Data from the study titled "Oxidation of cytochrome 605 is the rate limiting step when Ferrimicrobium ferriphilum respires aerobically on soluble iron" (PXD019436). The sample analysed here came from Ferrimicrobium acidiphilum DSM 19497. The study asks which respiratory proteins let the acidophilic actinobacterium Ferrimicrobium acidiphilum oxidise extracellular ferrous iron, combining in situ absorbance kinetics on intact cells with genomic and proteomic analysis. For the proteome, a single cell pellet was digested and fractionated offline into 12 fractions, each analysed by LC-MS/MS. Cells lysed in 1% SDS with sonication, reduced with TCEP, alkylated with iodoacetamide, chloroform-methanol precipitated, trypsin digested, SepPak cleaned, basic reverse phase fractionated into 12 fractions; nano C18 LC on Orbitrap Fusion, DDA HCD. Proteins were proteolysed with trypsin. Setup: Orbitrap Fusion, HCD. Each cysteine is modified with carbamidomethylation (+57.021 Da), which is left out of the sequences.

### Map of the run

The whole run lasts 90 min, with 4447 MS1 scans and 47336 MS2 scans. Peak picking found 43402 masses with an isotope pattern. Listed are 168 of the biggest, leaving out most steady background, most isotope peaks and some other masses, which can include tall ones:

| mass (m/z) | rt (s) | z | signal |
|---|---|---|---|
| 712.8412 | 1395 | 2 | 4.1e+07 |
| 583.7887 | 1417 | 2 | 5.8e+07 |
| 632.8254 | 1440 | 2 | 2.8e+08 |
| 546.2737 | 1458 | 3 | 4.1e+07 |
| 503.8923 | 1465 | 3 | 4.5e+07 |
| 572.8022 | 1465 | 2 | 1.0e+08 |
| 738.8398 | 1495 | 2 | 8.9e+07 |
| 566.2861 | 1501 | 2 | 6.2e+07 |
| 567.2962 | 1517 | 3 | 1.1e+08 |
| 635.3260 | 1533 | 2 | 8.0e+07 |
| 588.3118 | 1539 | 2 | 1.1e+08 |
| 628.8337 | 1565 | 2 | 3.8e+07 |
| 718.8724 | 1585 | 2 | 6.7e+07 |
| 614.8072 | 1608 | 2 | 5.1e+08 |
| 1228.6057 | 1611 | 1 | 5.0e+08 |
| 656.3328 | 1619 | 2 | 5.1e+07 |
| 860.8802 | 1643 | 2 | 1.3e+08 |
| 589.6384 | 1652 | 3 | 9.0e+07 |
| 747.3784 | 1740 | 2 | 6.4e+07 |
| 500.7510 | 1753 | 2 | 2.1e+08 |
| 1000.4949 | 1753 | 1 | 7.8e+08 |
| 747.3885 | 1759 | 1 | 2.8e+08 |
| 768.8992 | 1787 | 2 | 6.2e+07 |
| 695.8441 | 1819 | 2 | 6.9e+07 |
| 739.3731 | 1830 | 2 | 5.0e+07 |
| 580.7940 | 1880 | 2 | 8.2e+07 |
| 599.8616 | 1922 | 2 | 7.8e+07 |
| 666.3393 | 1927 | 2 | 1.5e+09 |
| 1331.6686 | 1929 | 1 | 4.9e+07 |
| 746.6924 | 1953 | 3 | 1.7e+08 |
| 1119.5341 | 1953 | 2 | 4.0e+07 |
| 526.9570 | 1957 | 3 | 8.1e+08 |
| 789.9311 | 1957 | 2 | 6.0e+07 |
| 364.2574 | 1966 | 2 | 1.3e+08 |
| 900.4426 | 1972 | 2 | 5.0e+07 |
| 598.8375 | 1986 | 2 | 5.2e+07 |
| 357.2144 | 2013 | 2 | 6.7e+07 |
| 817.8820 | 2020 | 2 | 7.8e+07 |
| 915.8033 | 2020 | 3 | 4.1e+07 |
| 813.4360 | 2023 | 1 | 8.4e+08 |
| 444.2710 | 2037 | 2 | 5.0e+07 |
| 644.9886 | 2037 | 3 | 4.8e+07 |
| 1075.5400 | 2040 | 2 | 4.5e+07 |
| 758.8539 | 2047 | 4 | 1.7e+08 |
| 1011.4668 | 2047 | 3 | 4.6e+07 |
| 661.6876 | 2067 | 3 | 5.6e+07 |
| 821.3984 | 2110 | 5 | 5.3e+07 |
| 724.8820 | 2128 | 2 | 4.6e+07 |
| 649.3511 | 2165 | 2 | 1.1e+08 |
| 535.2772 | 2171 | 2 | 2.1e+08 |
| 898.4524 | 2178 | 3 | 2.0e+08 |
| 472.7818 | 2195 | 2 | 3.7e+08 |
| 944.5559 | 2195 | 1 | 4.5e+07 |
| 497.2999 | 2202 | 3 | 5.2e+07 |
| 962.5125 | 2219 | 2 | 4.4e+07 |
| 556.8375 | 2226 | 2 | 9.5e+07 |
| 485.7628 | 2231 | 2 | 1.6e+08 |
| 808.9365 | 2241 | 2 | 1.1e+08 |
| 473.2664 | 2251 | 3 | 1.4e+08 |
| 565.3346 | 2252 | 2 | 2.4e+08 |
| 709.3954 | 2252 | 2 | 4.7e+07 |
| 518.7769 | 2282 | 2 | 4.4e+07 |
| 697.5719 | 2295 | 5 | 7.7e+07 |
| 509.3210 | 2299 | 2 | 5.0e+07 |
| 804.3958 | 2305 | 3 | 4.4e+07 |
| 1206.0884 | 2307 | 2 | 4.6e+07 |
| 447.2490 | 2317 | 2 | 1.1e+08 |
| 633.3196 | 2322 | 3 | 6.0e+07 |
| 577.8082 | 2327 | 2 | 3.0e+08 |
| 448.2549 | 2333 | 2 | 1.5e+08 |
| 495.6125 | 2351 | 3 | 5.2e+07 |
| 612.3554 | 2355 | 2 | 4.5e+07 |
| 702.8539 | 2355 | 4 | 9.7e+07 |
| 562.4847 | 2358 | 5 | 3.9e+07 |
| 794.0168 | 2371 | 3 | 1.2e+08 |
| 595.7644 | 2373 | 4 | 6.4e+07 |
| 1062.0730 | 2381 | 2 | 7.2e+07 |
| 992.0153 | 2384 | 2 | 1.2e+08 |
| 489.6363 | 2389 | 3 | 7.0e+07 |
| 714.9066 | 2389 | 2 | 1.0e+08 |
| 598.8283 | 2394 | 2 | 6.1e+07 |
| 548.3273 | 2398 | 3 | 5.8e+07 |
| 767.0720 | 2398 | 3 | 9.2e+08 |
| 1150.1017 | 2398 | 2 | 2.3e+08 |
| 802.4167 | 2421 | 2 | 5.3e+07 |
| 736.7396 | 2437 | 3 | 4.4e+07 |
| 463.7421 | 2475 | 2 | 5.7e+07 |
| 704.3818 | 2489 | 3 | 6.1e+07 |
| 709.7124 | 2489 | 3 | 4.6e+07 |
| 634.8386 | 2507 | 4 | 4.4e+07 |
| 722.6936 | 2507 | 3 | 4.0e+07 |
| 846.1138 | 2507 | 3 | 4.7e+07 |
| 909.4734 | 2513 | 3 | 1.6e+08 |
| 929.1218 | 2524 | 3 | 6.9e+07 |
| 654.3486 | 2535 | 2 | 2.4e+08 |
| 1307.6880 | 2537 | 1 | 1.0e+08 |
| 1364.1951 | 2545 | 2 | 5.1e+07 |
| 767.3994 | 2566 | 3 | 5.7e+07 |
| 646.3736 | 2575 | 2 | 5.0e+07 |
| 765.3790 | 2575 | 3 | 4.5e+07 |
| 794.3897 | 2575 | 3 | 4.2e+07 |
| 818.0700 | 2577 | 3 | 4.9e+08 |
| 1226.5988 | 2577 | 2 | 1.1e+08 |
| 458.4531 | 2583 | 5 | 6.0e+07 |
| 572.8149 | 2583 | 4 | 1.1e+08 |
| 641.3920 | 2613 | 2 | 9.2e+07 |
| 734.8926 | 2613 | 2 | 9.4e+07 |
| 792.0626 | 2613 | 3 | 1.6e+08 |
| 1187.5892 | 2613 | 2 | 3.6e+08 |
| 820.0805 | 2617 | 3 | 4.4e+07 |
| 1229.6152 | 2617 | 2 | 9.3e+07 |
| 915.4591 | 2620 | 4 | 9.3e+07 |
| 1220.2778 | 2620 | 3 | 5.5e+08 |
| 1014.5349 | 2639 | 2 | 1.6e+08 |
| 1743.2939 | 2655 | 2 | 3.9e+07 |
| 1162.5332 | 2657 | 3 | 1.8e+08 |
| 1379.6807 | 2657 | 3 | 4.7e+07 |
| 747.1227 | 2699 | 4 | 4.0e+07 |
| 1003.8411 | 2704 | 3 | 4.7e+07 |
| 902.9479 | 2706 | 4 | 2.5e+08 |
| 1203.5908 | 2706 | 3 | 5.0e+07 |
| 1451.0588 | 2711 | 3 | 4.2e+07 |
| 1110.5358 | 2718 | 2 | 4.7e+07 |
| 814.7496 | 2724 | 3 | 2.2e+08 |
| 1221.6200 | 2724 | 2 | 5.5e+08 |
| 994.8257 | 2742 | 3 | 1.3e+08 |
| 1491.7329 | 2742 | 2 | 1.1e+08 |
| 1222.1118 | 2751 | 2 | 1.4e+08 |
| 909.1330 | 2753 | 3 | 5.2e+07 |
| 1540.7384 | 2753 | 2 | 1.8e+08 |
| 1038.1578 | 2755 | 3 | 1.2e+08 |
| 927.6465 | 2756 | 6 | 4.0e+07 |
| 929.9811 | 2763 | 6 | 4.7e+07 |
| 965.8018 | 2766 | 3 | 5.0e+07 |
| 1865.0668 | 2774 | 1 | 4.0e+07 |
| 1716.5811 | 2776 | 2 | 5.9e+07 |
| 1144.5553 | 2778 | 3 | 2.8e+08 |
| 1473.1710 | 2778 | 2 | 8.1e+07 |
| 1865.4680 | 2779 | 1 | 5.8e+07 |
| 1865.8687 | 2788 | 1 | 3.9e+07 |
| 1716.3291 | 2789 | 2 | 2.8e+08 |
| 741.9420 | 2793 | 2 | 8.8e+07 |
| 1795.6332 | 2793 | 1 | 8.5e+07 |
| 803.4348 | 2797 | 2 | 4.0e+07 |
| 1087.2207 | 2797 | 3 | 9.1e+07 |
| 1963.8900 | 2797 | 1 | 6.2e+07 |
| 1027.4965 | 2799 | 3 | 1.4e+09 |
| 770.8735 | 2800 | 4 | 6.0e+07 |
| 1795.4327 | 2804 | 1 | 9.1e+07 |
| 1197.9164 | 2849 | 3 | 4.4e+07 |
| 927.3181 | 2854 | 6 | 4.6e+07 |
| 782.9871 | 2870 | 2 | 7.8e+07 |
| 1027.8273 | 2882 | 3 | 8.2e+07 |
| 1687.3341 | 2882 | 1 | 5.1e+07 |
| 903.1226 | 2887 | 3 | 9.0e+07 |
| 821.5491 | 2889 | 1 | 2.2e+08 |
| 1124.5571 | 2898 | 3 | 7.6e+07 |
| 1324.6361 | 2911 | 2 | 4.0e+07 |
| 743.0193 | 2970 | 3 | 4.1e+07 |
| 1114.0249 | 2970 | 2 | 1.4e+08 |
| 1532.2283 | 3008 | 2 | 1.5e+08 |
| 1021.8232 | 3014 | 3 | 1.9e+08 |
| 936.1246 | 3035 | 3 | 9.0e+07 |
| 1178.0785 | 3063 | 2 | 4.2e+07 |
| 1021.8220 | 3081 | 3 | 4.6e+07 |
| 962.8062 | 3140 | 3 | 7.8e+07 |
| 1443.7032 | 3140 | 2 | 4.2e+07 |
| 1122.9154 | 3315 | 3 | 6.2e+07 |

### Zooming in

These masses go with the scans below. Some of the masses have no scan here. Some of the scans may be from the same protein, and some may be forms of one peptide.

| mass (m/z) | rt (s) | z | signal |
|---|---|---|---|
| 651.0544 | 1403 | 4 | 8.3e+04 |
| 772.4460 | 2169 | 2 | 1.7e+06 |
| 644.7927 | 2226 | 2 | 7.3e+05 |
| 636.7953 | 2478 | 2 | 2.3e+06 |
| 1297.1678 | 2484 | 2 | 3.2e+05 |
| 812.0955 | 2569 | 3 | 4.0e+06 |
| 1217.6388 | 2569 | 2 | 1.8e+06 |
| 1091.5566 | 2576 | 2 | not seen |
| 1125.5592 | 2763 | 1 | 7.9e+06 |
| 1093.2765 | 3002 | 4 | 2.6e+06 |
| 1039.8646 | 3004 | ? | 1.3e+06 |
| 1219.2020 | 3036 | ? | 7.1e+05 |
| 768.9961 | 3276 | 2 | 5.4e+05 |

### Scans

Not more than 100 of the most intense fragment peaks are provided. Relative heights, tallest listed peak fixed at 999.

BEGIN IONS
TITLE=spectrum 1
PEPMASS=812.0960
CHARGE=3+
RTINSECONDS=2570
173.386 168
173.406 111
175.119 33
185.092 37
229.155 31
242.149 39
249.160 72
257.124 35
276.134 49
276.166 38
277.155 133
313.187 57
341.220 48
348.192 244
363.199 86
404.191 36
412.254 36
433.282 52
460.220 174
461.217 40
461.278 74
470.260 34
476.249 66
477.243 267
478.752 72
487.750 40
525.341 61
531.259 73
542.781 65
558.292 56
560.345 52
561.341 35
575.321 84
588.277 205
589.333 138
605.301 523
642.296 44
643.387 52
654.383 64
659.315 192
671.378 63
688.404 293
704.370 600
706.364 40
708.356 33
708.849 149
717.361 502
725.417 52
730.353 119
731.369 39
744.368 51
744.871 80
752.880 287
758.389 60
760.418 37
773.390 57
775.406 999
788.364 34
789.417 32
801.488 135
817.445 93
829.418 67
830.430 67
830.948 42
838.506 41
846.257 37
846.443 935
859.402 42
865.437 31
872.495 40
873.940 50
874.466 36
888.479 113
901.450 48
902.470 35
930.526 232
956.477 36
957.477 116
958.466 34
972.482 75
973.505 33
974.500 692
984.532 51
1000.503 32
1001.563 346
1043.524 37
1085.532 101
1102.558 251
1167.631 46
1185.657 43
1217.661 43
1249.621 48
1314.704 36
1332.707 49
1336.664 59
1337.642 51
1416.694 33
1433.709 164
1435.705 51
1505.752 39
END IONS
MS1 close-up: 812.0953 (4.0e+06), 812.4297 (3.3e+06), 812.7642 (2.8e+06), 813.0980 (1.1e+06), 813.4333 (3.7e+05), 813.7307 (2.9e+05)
Putative peptide: LYALQVLEAPSFQQAAVQNSTR
Confidence: secure, 99%
Protein: Penicillin-binding protein PbpB (pbpB1, A0A0D8FXR8)
Identified fragments: 775.406 y7, 846.443 y8, 974.500 y9, 704.370 y6, 605.301 y5, 717.361 y13++, 1001.563 b9, 688.404 b6, 752.880 y14++, 477.243 y4, 1102.558 y10, 348.192 b3, 930.526 b8, 588.277 y5-NH3, 659.315 internal PSFQQA, 460.220 y4-NH3, 1433.709 y13, 708.849 y13-NH3++, 589.333 b5, 801.488 b7, 277.155 b2, 957.477 y9-NH3, 1085.532 y10-NH3, 363.199 y3, 744.871 y14-NH3++ isotope, 461.278 b4, 249.160 a2, 478.752 y9-H2O++, 829.418 y8-NH3, 476.249 internal YALQ, 542.781 y10-H2O++, 671.378 b6-NH3, 758.389 y7-NH3, 1336.664 y12, 313.187 internal ALQ, 433.282 a4, 984.532 b9-NH3, 744.368 y14-NH3++, 873.940 y16++, 1332.707 b12, 276.134 internal FQ, 1249.621 y11, 341.220 internal LQV, 1167.631 b11-H2O, 1185.657 b11, 487.750 y9++, 242.149 internal LQ, 276.166 y2, 185.092 internal PS, 404.191 internal FQQ, 1314.704 b12-H2O, 412.254 internal ALQV, 257.124 internal QQ, 561.341 a5, 470.260 internal QVLE, 175.119 y1, 708.356 y13-H2O++, 1416.694 y13-NH3, 865.437 y16-NH3++

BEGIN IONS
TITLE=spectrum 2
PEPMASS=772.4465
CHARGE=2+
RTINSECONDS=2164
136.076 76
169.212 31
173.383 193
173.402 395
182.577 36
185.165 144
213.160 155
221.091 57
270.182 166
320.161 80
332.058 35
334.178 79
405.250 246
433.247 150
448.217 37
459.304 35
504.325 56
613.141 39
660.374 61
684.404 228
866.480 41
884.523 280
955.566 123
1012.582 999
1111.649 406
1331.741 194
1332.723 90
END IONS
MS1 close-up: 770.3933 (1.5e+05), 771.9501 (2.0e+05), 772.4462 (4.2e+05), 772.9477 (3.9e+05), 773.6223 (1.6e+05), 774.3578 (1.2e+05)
Putative peptide: VLGYVGAISPQQLAK
Confidence: secure, 99%
Protein: Penicillin-binding protein PbpB (pbpB1, A0A0D8FXR8)
Identified fragments: 1012.582 y10, 1111.649 y11, 884.523 y8, 405.250 a4, 684.404 y6, 1331.741 y13, 270.182 b3, 213.160 b2, 433.247 b4, 185.165 a2, 955.566 y9, 320.161 internal GYV, 334.178 internal LGY, 136.076 Imm-Y, 660.374 b7, 221.091 internal GY

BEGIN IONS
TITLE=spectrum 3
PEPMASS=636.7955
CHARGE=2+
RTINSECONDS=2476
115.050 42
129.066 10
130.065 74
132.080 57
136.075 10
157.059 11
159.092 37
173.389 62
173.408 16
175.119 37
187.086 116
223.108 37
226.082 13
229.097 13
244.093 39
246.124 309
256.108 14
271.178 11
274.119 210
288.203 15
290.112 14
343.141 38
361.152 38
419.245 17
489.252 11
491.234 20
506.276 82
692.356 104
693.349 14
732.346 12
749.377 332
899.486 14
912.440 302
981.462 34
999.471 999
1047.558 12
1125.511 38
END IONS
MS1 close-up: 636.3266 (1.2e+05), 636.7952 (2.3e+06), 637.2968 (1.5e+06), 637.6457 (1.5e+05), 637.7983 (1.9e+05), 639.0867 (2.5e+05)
Putative peptide: SWSYGWSMLR
Confidence: secure, 99%
Protein: DSBA-like thioredoxin domain protein (FEAC_13840, A0A0D8FX86)
Identified fragments: 999.471 y8, 749.377 y6, 246.124 a2, 912.440 y7, 274.119 b2, 692.356 y5, 506.276 y4, 361.152 b3, 343.141 b3-H2O, 175.119 y1, 159.092 Imm-W, 981.462 y8-H2O, 491.234 y8-H2O++, 419.245 y3, 288.203 y2, 256.108 b2-H2O, 732.346 y6-NH3, 489.252 y4-NH3, 271.178 y2-NH3, 136.075 Imm-Y

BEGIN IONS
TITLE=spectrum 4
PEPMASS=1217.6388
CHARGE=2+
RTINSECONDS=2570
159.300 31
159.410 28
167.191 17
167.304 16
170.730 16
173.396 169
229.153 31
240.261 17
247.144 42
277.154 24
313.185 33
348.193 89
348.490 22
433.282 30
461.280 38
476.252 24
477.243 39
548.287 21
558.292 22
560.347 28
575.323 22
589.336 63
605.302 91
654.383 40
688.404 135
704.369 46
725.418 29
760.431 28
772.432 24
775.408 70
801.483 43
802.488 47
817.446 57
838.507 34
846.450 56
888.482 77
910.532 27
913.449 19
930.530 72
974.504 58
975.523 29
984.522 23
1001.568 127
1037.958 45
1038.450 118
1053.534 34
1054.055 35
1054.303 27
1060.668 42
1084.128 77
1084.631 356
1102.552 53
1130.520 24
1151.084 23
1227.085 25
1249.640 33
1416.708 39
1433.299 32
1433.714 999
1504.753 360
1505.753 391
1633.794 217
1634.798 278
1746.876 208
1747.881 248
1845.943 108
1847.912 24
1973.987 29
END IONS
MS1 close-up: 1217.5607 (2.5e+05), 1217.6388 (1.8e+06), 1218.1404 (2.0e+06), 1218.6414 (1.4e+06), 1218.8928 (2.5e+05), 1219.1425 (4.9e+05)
Same neutral mass as scan 1, in a different charge state and at about the same time. Shared peaks include scan 1's y5, y6, y7, y8, y9, y10, y11 and y13.
Putative peptide: LYALQVLEAPSFQQAAVQNSTR
Confidence: secure, 99%
Protein: Penicillin-binding protein PbpB (pbpB1, A0A0D8FXR8)
Identified fragments: 1433.714 y13, 1505.753 y14 isotope, 1504.753 y14, 1634.798 y15 isotope, 1747.881 y16 isotope, 1633.794 y15, 1746.876 y16, 688.404 b6, 1001.568 b9, 1845.943 y17, 605.302 y5, 348.193 b3, 930.530 b8, 775.408 y7, 589.336 b5, 974.504 y9, 846.450 y8, 1102.552 y10, 704.369 y6, 801.483 b7, 477.243 y4, 461.280 b4, 1249.640 y11, 313.185 internal ALQ, 433.282 a4, 1973.987 y18, 277.154 b2, 476.252 internal YALQ

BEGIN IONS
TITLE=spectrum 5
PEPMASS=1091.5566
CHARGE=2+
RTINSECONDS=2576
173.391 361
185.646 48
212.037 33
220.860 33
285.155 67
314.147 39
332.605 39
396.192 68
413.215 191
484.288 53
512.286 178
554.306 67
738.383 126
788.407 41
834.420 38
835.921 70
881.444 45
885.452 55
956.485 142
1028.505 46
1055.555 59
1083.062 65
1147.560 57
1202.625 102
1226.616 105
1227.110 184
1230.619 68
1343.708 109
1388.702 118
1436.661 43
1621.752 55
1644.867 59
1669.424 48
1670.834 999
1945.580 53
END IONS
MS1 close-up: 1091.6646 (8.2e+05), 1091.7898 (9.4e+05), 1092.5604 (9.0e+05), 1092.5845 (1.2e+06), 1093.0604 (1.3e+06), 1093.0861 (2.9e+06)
Putative peptide: VQGQVPNAWFVAFGPEPNPK
Confidence: probable, 90%
Protein: Penicillin-binding protein PbpB (pbpB1, A0A0D8FXR8)
Identified fragments: 1670.834 y15, 413.215 b4, 512.286 b5, 956.485 y9, 738.383 y7, 1388.702 y12, 1202.625 y11, 835.921 y15++, 396.192 b4-NH3, 285.155 b3, 1055.555 y10, 885.452 y8, 484.288 a5, 314.147 internal QGQ

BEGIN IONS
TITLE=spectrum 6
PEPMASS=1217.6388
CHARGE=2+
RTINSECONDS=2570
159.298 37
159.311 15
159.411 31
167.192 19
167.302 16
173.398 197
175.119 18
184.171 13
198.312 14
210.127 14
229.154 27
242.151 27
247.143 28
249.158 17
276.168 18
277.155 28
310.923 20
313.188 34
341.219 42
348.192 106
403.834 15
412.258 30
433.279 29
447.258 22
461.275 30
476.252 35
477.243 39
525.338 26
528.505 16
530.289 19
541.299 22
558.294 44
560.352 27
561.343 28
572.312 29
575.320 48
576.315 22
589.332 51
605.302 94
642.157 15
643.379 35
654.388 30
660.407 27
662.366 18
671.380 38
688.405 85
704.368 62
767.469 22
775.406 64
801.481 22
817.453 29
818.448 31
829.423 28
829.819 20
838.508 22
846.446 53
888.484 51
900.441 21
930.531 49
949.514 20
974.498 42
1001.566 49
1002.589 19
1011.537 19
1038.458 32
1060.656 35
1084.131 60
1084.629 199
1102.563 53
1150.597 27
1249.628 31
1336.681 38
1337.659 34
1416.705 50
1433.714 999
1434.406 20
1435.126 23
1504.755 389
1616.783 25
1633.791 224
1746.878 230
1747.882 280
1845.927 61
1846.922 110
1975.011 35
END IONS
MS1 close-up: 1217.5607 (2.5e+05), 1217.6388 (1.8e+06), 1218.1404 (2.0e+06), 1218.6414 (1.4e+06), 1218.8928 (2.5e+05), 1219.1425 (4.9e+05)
The same precursor as scan 4 and at about the same time. Recurring here: scan 4's y9, y10, y11, y13, y14, y15, y16 and y17.
Putative peptide: LYALQVLEAPSFQQAAVQNSTR
Confidence: secure, 99%
Protein: Penicillin-binding protein PbpB (pbpB1, A0A0D8FXR8)
Identified fragments: 1433.714 y13, 1504.755 y14, 1747.882 y16 isotope, 1746.878 y16, 1633.791 y15, 1846.922 y17 isotope, 348.192 b3, 605.302 y5, 688.405 b6, 775.406 y7, 704.368 y6, 1845.927 y17, 846.446 y8, 1102.563 y10, 589.332 b5, 1001.566 b9, 930.531 b8, 341.219 internal LQV, 974.498 y9, 477.243 y4, 671.380 b6-NH3, 476.252 internal YALQ, 313.188 internal ALQ, 1249.628 y11, 412.258 internal ALQV, 461.275 b4, 433.279 a4, 572.312 b5-NH3, 561.343 a5, 277.155 b2, 829.423 y8-NH3, 660.407 a6, 242.151 internal LQ, 1616.783 y15-NH3, 801.481 b7, 175.119 y1, 276.168 y2, 249.158 a2

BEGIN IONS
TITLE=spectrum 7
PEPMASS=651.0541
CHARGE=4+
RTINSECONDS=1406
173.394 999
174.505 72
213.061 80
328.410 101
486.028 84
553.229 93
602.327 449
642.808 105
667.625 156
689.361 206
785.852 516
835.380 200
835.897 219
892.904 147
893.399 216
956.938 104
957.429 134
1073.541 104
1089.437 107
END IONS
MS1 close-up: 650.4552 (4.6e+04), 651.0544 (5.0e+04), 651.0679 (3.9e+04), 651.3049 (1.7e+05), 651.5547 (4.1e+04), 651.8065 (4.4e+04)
Putative peptide: GREVTFDQEHANGEVDQSPTQTR
Confidence: uncertain, 60%
Protein: DSBA-like thioredoxin domain protein (FEAC_13840, A0A0D8FX86), if the peptide is right
Identified fragments: 785.852 b14++, 602.327 y5, 893.399 b16++ isotope, 689.361 y6, 835.380 b15++, 892.904 b16++, 956.938 b17++

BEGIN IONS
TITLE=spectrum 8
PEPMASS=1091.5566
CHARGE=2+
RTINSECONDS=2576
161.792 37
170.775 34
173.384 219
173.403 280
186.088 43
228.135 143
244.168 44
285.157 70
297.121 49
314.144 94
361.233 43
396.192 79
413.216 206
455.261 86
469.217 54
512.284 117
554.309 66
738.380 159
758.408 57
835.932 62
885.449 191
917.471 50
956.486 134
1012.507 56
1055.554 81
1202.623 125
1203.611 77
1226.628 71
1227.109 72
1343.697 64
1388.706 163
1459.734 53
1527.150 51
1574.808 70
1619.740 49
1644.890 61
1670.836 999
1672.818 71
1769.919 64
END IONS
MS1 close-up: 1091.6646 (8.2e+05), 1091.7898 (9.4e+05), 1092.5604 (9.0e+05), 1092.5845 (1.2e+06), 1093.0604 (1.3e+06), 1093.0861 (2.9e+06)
The same precursor as scan 5 and at about the same time. Recurring here: that scan's b5, y7, y8, y9, y10, y11, y12 and y15.
Putative peptide: VQGQVPNAWFVAFGPEPNPK
Confidence: secure, 99%
Protein: Penicillin-binding protein PbpB (pbpB1, A0A0D8FXR8)
Identified fragments: 1670.836 y15, 413.216 b4, 885.449 y8, 1388.706 y12, 738.380 y7, 228.135 b2, 956.486 y9, 1202.623 y11, 512.284 b5, 314.144 internal QGQ, 455.261 y4, 1055.554 y10, 396.192 b4-NH3, 1226.628 b11, 285.157 b3, 1769.919 y16, 469.217 internal PNAW, 1459.734 y13, 244.168 y2, 186.088 internal QG

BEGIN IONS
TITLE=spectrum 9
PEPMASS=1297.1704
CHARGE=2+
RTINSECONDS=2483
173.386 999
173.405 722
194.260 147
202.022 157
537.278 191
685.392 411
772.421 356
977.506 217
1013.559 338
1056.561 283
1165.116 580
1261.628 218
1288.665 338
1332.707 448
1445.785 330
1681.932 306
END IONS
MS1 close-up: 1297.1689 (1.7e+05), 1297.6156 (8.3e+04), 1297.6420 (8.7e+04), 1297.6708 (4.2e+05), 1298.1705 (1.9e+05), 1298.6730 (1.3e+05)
Putative peptide: TYPYGSTAAHVLGYVGAISPQ(+0.98)QLAK
Confidence: uncertain, 45%
Other possibilities: TYPYGSTAAHVLGYVGAISPQQ(+0.98)LAK - uncertain, 40%
Protein: Penicillin-binding protein PbpB (pbpB1, A0A0D8FXR8)
Identified fragments under the best match: 1165.116 y23++, 1332.707 y13, 685.392 y6, 772.421 y7, 1013.559 y10, 1288.665 precursor-NH3++, 1445.785 y14, 1681.932 y16, 1261.628 b12

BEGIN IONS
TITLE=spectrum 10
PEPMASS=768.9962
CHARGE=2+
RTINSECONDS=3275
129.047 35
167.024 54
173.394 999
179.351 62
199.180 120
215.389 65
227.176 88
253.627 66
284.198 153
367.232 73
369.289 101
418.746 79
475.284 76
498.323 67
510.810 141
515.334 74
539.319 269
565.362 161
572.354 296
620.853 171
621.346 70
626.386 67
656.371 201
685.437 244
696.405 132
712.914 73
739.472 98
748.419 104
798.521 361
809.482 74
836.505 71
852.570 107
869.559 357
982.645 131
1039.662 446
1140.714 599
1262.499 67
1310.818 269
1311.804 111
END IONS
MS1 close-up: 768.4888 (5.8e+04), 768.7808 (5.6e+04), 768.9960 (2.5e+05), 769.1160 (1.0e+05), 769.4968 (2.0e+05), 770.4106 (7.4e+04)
Putative peptide: LLGLTGLALLGGLVAR
Confidence: secure, 99%
Protein: Penicillin-binding protein PbpB (pbpB1, A0A0D8FXR8)
Identified fragments: 1140.714 y12, 1039.662 y11, 798.521 y8, 869.559 y9, 572.354 y6, 1310.818 y14, 685.437 y7, 284.198 b3, 982.645 y10, 199.180 a2, 739.472 b8, 227.176 b2, 515.334 y5, 498.323 b5

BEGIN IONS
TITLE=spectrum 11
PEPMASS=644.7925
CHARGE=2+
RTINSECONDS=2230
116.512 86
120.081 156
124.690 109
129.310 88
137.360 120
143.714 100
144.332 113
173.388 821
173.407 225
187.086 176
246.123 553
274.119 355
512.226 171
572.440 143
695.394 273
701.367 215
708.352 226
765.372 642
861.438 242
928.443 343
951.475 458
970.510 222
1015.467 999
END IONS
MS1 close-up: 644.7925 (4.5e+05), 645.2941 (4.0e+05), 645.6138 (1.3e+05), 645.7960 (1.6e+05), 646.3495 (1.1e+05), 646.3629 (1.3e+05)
Compared with scan 3, this peptide measures about 15.99 Da heavier. Recurring here: scan 3's b2. Moved by the same mass: that scan's y5 to 708.352, y6 to 765.372, y7 to 928.443, y8 to 1015.467.
Putative peptide: SWSYGWSM(+15.99)LR
Confidence: probable, 90%
Protein: DSBA-like thioredoxin domain protein (FEAC_13840, A0A0D8FX86)
Identified fragments: 1015.467 y8, 765.372 y6, 246.123 a2, 951.475 y8-CH4SO, 274.119 b2, 928.443 y7, 708.352 y5

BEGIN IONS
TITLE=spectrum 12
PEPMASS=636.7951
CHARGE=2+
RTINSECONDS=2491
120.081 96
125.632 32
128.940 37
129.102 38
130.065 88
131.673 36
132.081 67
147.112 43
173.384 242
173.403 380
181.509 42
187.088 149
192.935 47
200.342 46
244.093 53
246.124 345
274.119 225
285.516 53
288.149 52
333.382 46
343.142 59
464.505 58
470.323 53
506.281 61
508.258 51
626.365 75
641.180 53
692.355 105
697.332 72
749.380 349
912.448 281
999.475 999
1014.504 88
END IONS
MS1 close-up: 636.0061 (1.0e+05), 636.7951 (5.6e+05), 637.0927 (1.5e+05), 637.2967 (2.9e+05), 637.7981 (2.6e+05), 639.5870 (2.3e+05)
The same precursor as scan 3 and at about the same time. Recurring here: that scan's b2, y4, y5, y6, y7 and y8.
Putative peptide: SWSYGWSMLR
Confidence: secure, 99%
Protein: DSBA-like thioredoxin domain protein (FEAC_13840, A0A0D8FX86)
Identified fragments: 999.475 y8, 749.380 y6, 246.124 a2, 912.448 y7, 274.119 b2, 692.355 y5, 506.281 y4, 343.142 b3-H2O

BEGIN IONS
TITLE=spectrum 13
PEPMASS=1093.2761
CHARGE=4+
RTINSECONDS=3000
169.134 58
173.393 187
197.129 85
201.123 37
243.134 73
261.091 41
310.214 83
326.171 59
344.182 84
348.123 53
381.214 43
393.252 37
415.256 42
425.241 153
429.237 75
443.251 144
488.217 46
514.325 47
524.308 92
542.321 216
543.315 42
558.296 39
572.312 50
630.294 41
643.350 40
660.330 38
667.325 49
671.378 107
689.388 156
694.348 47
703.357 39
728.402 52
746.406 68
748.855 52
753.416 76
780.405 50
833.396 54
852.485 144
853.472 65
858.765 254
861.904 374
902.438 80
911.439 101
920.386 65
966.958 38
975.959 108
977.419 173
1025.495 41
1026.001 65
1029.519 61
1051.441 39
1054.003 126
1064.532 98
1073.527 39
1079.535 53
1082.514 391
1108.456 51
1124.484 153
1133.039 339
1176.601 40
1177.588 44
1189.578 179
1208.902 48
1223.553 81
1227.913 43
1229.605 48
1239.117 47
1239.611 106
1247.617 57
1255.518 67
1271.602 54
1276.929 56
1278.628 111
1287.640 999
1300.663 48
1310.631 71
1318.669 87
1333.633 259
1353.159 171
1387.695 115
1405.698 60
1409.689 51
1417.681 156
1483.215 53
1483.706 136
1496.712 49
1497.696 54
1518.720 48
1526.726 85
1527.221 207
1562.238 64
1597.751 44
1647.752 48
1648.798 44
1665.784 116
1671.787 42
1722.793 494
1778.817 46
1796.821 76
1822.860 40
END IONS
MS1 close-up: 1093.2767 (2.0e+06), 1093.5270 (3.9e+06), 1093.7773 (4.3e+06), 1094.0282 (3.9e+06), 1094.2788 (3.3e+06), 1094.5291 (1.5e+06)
Putative peptide: IETVVFGPADFAASMEMPVLTGGVEVPEYPGDHFHYVFSK
Confidence: secure, 99%
Protein: Malyl-CoA lyase (mcl1, A0A0D8FWP4)
Identified fragments: 1287.640 y23++, 1722.793 y14, 1082.514 y19++, 861.904 y14++, 1133.039 y20++, 1333.633 y11, 858.765 y23+++, 542.321 b5, 1527.221 y27++ isotope, 1189.578 y21++, 1353.159 y24++, 689.388 b6, 1417.681 y25++, 425.241 b4-H2O, 443.251 b4, 1483.706 y26++ isotope, 1054.003 y18++, 1665.784 b16, 1387.695 b14-H2O, 1278.628 y23-H2O++, 975.959 y16++, 671.378 b6-H2O, 1239.611 y22++ isotope, 911.439 y15++, 1064.532 y8, 524.308 b5-H2O, 1318.669 b13, 1526.726 y27++, 197.129 internal PV, 344.182 b3, 310.214 internal PVL, 902.438 y24+++, 1796.821 b17, 429.237 internal ETVV, 243.134 b2, 746.406 b7, 1026.001 y17++ isotope, 1562.238 y28++, 1029.519 b10, 1405.698 b14, 326.171 b3-H2O, 169.134 internal PV-CO, 1247.617 b12, 1276.929 y35+++, 348.123 internal SME, 1483.215 y26++, 728.402 b7-H2O, 748.855 y12++, 780.405 y6, 1496.712 y12, 667.325 y11++, 1518.720 b15-H2O, 1300.663 b13-H2O, 1208.902 y33+++, 1239.117 y22++, 514.325 a5, 1778.817 b17-H2O, 1597.751 y29++, 381.214 y3, 1227.913 y34+++, 415.256 a4, 261.091 internal ME, 1025.495 y17++, 1176.601 b11, 643.350 y5, 966.958 y16-H2O++, 201.123 internal TV

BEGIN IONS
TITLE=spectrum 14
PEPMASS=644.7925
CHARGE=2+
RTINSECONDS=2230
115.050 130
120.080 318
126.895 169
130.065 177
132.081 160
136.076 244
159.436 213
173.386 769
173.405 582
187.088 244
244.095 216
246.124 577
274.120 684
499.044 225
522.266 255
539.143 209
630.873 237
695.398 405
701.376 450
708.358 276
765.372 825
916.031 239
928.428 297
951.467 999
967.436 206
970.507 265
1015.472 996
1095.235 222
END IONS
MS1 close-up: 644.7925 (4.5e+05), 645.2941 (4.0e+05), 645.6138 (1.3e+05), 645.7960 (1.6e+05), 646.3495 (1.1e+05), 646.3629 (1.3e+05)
Same precursor as scan 11 and at about the same time. The peaks in common include scan 11's b2, y5, y6, y7 and y8.
Putative peptide: SWSYGWSM(+15.99)LR
Confidence: secure, 99%
Protein: DSBA-like thioredoxin domain protein (FEAC_13840, A0A0D8FX86)
Identified fragments: 951.467 y8-CH4SO, 1015.472 y8, 765.372 y6, 274.120 b2, 246.124 a2, 701.376 y6-CH4SO, 928.428 y7, 708.358 y5, 522.266 y4, 136.076 Imm-Y

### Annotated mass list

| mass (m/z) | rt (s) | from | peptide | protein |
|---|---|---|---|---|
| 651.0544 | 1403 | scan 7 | GREVTFDQEHANGEVDQSPTQTR (uncertain) | DSBA-like thioredoxin domain protein (A0A0D8FX86), if the peptide is right |
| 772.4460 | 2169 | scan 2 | VLGYVGAISPQQLAK | pbpB1 |
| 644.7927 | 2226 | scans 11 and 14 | SWSYGWSM(+15.99)LR | DSBA-like thioredoxin domain protein (A0A0D8FX86) |
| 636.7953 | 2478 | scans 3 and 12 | SWSYGWSMLR | DSBA-like thioredoxin domain protein (A0A0D8FX86) |
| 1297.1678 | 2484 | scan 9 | TYPYGSTAAHVLGYVGAISPQ(+0.98)QLAK (site uncertain) | pbpB1 |
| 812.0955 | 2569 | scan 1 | LYALQVLEAPSFQQAAVQNSTR | pbpB1 |
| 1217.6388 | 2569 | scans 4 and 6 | LYALQVLEAPSFQQAAVQNSTR | pbpB1 |
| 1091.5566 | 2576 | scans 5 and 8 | VQGQVPNAWFVAFGPEPNPK | pbpB1 |
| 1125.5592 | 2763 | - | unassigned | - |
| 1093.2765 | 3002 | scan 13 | IETVVFGPADFAASMEMPVLTGGVEVPEYPGDHFHYVFSK | mcl1 |
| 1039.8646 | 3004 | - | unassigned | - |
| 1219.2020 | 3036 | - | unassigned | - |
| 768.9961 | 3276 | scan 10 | LLGLTGLALLGGLVAR | pbpB1 |

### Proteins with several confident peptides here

- Scans 1, 2, 4, 5, 6, 8, 9 and 10: 5 peptides of Penicillin-binding protein PbpB (pbpB1, A0A0D8FXR8). These scans cover residues 16-53, 157-181 and 580-599 of its 691 residues.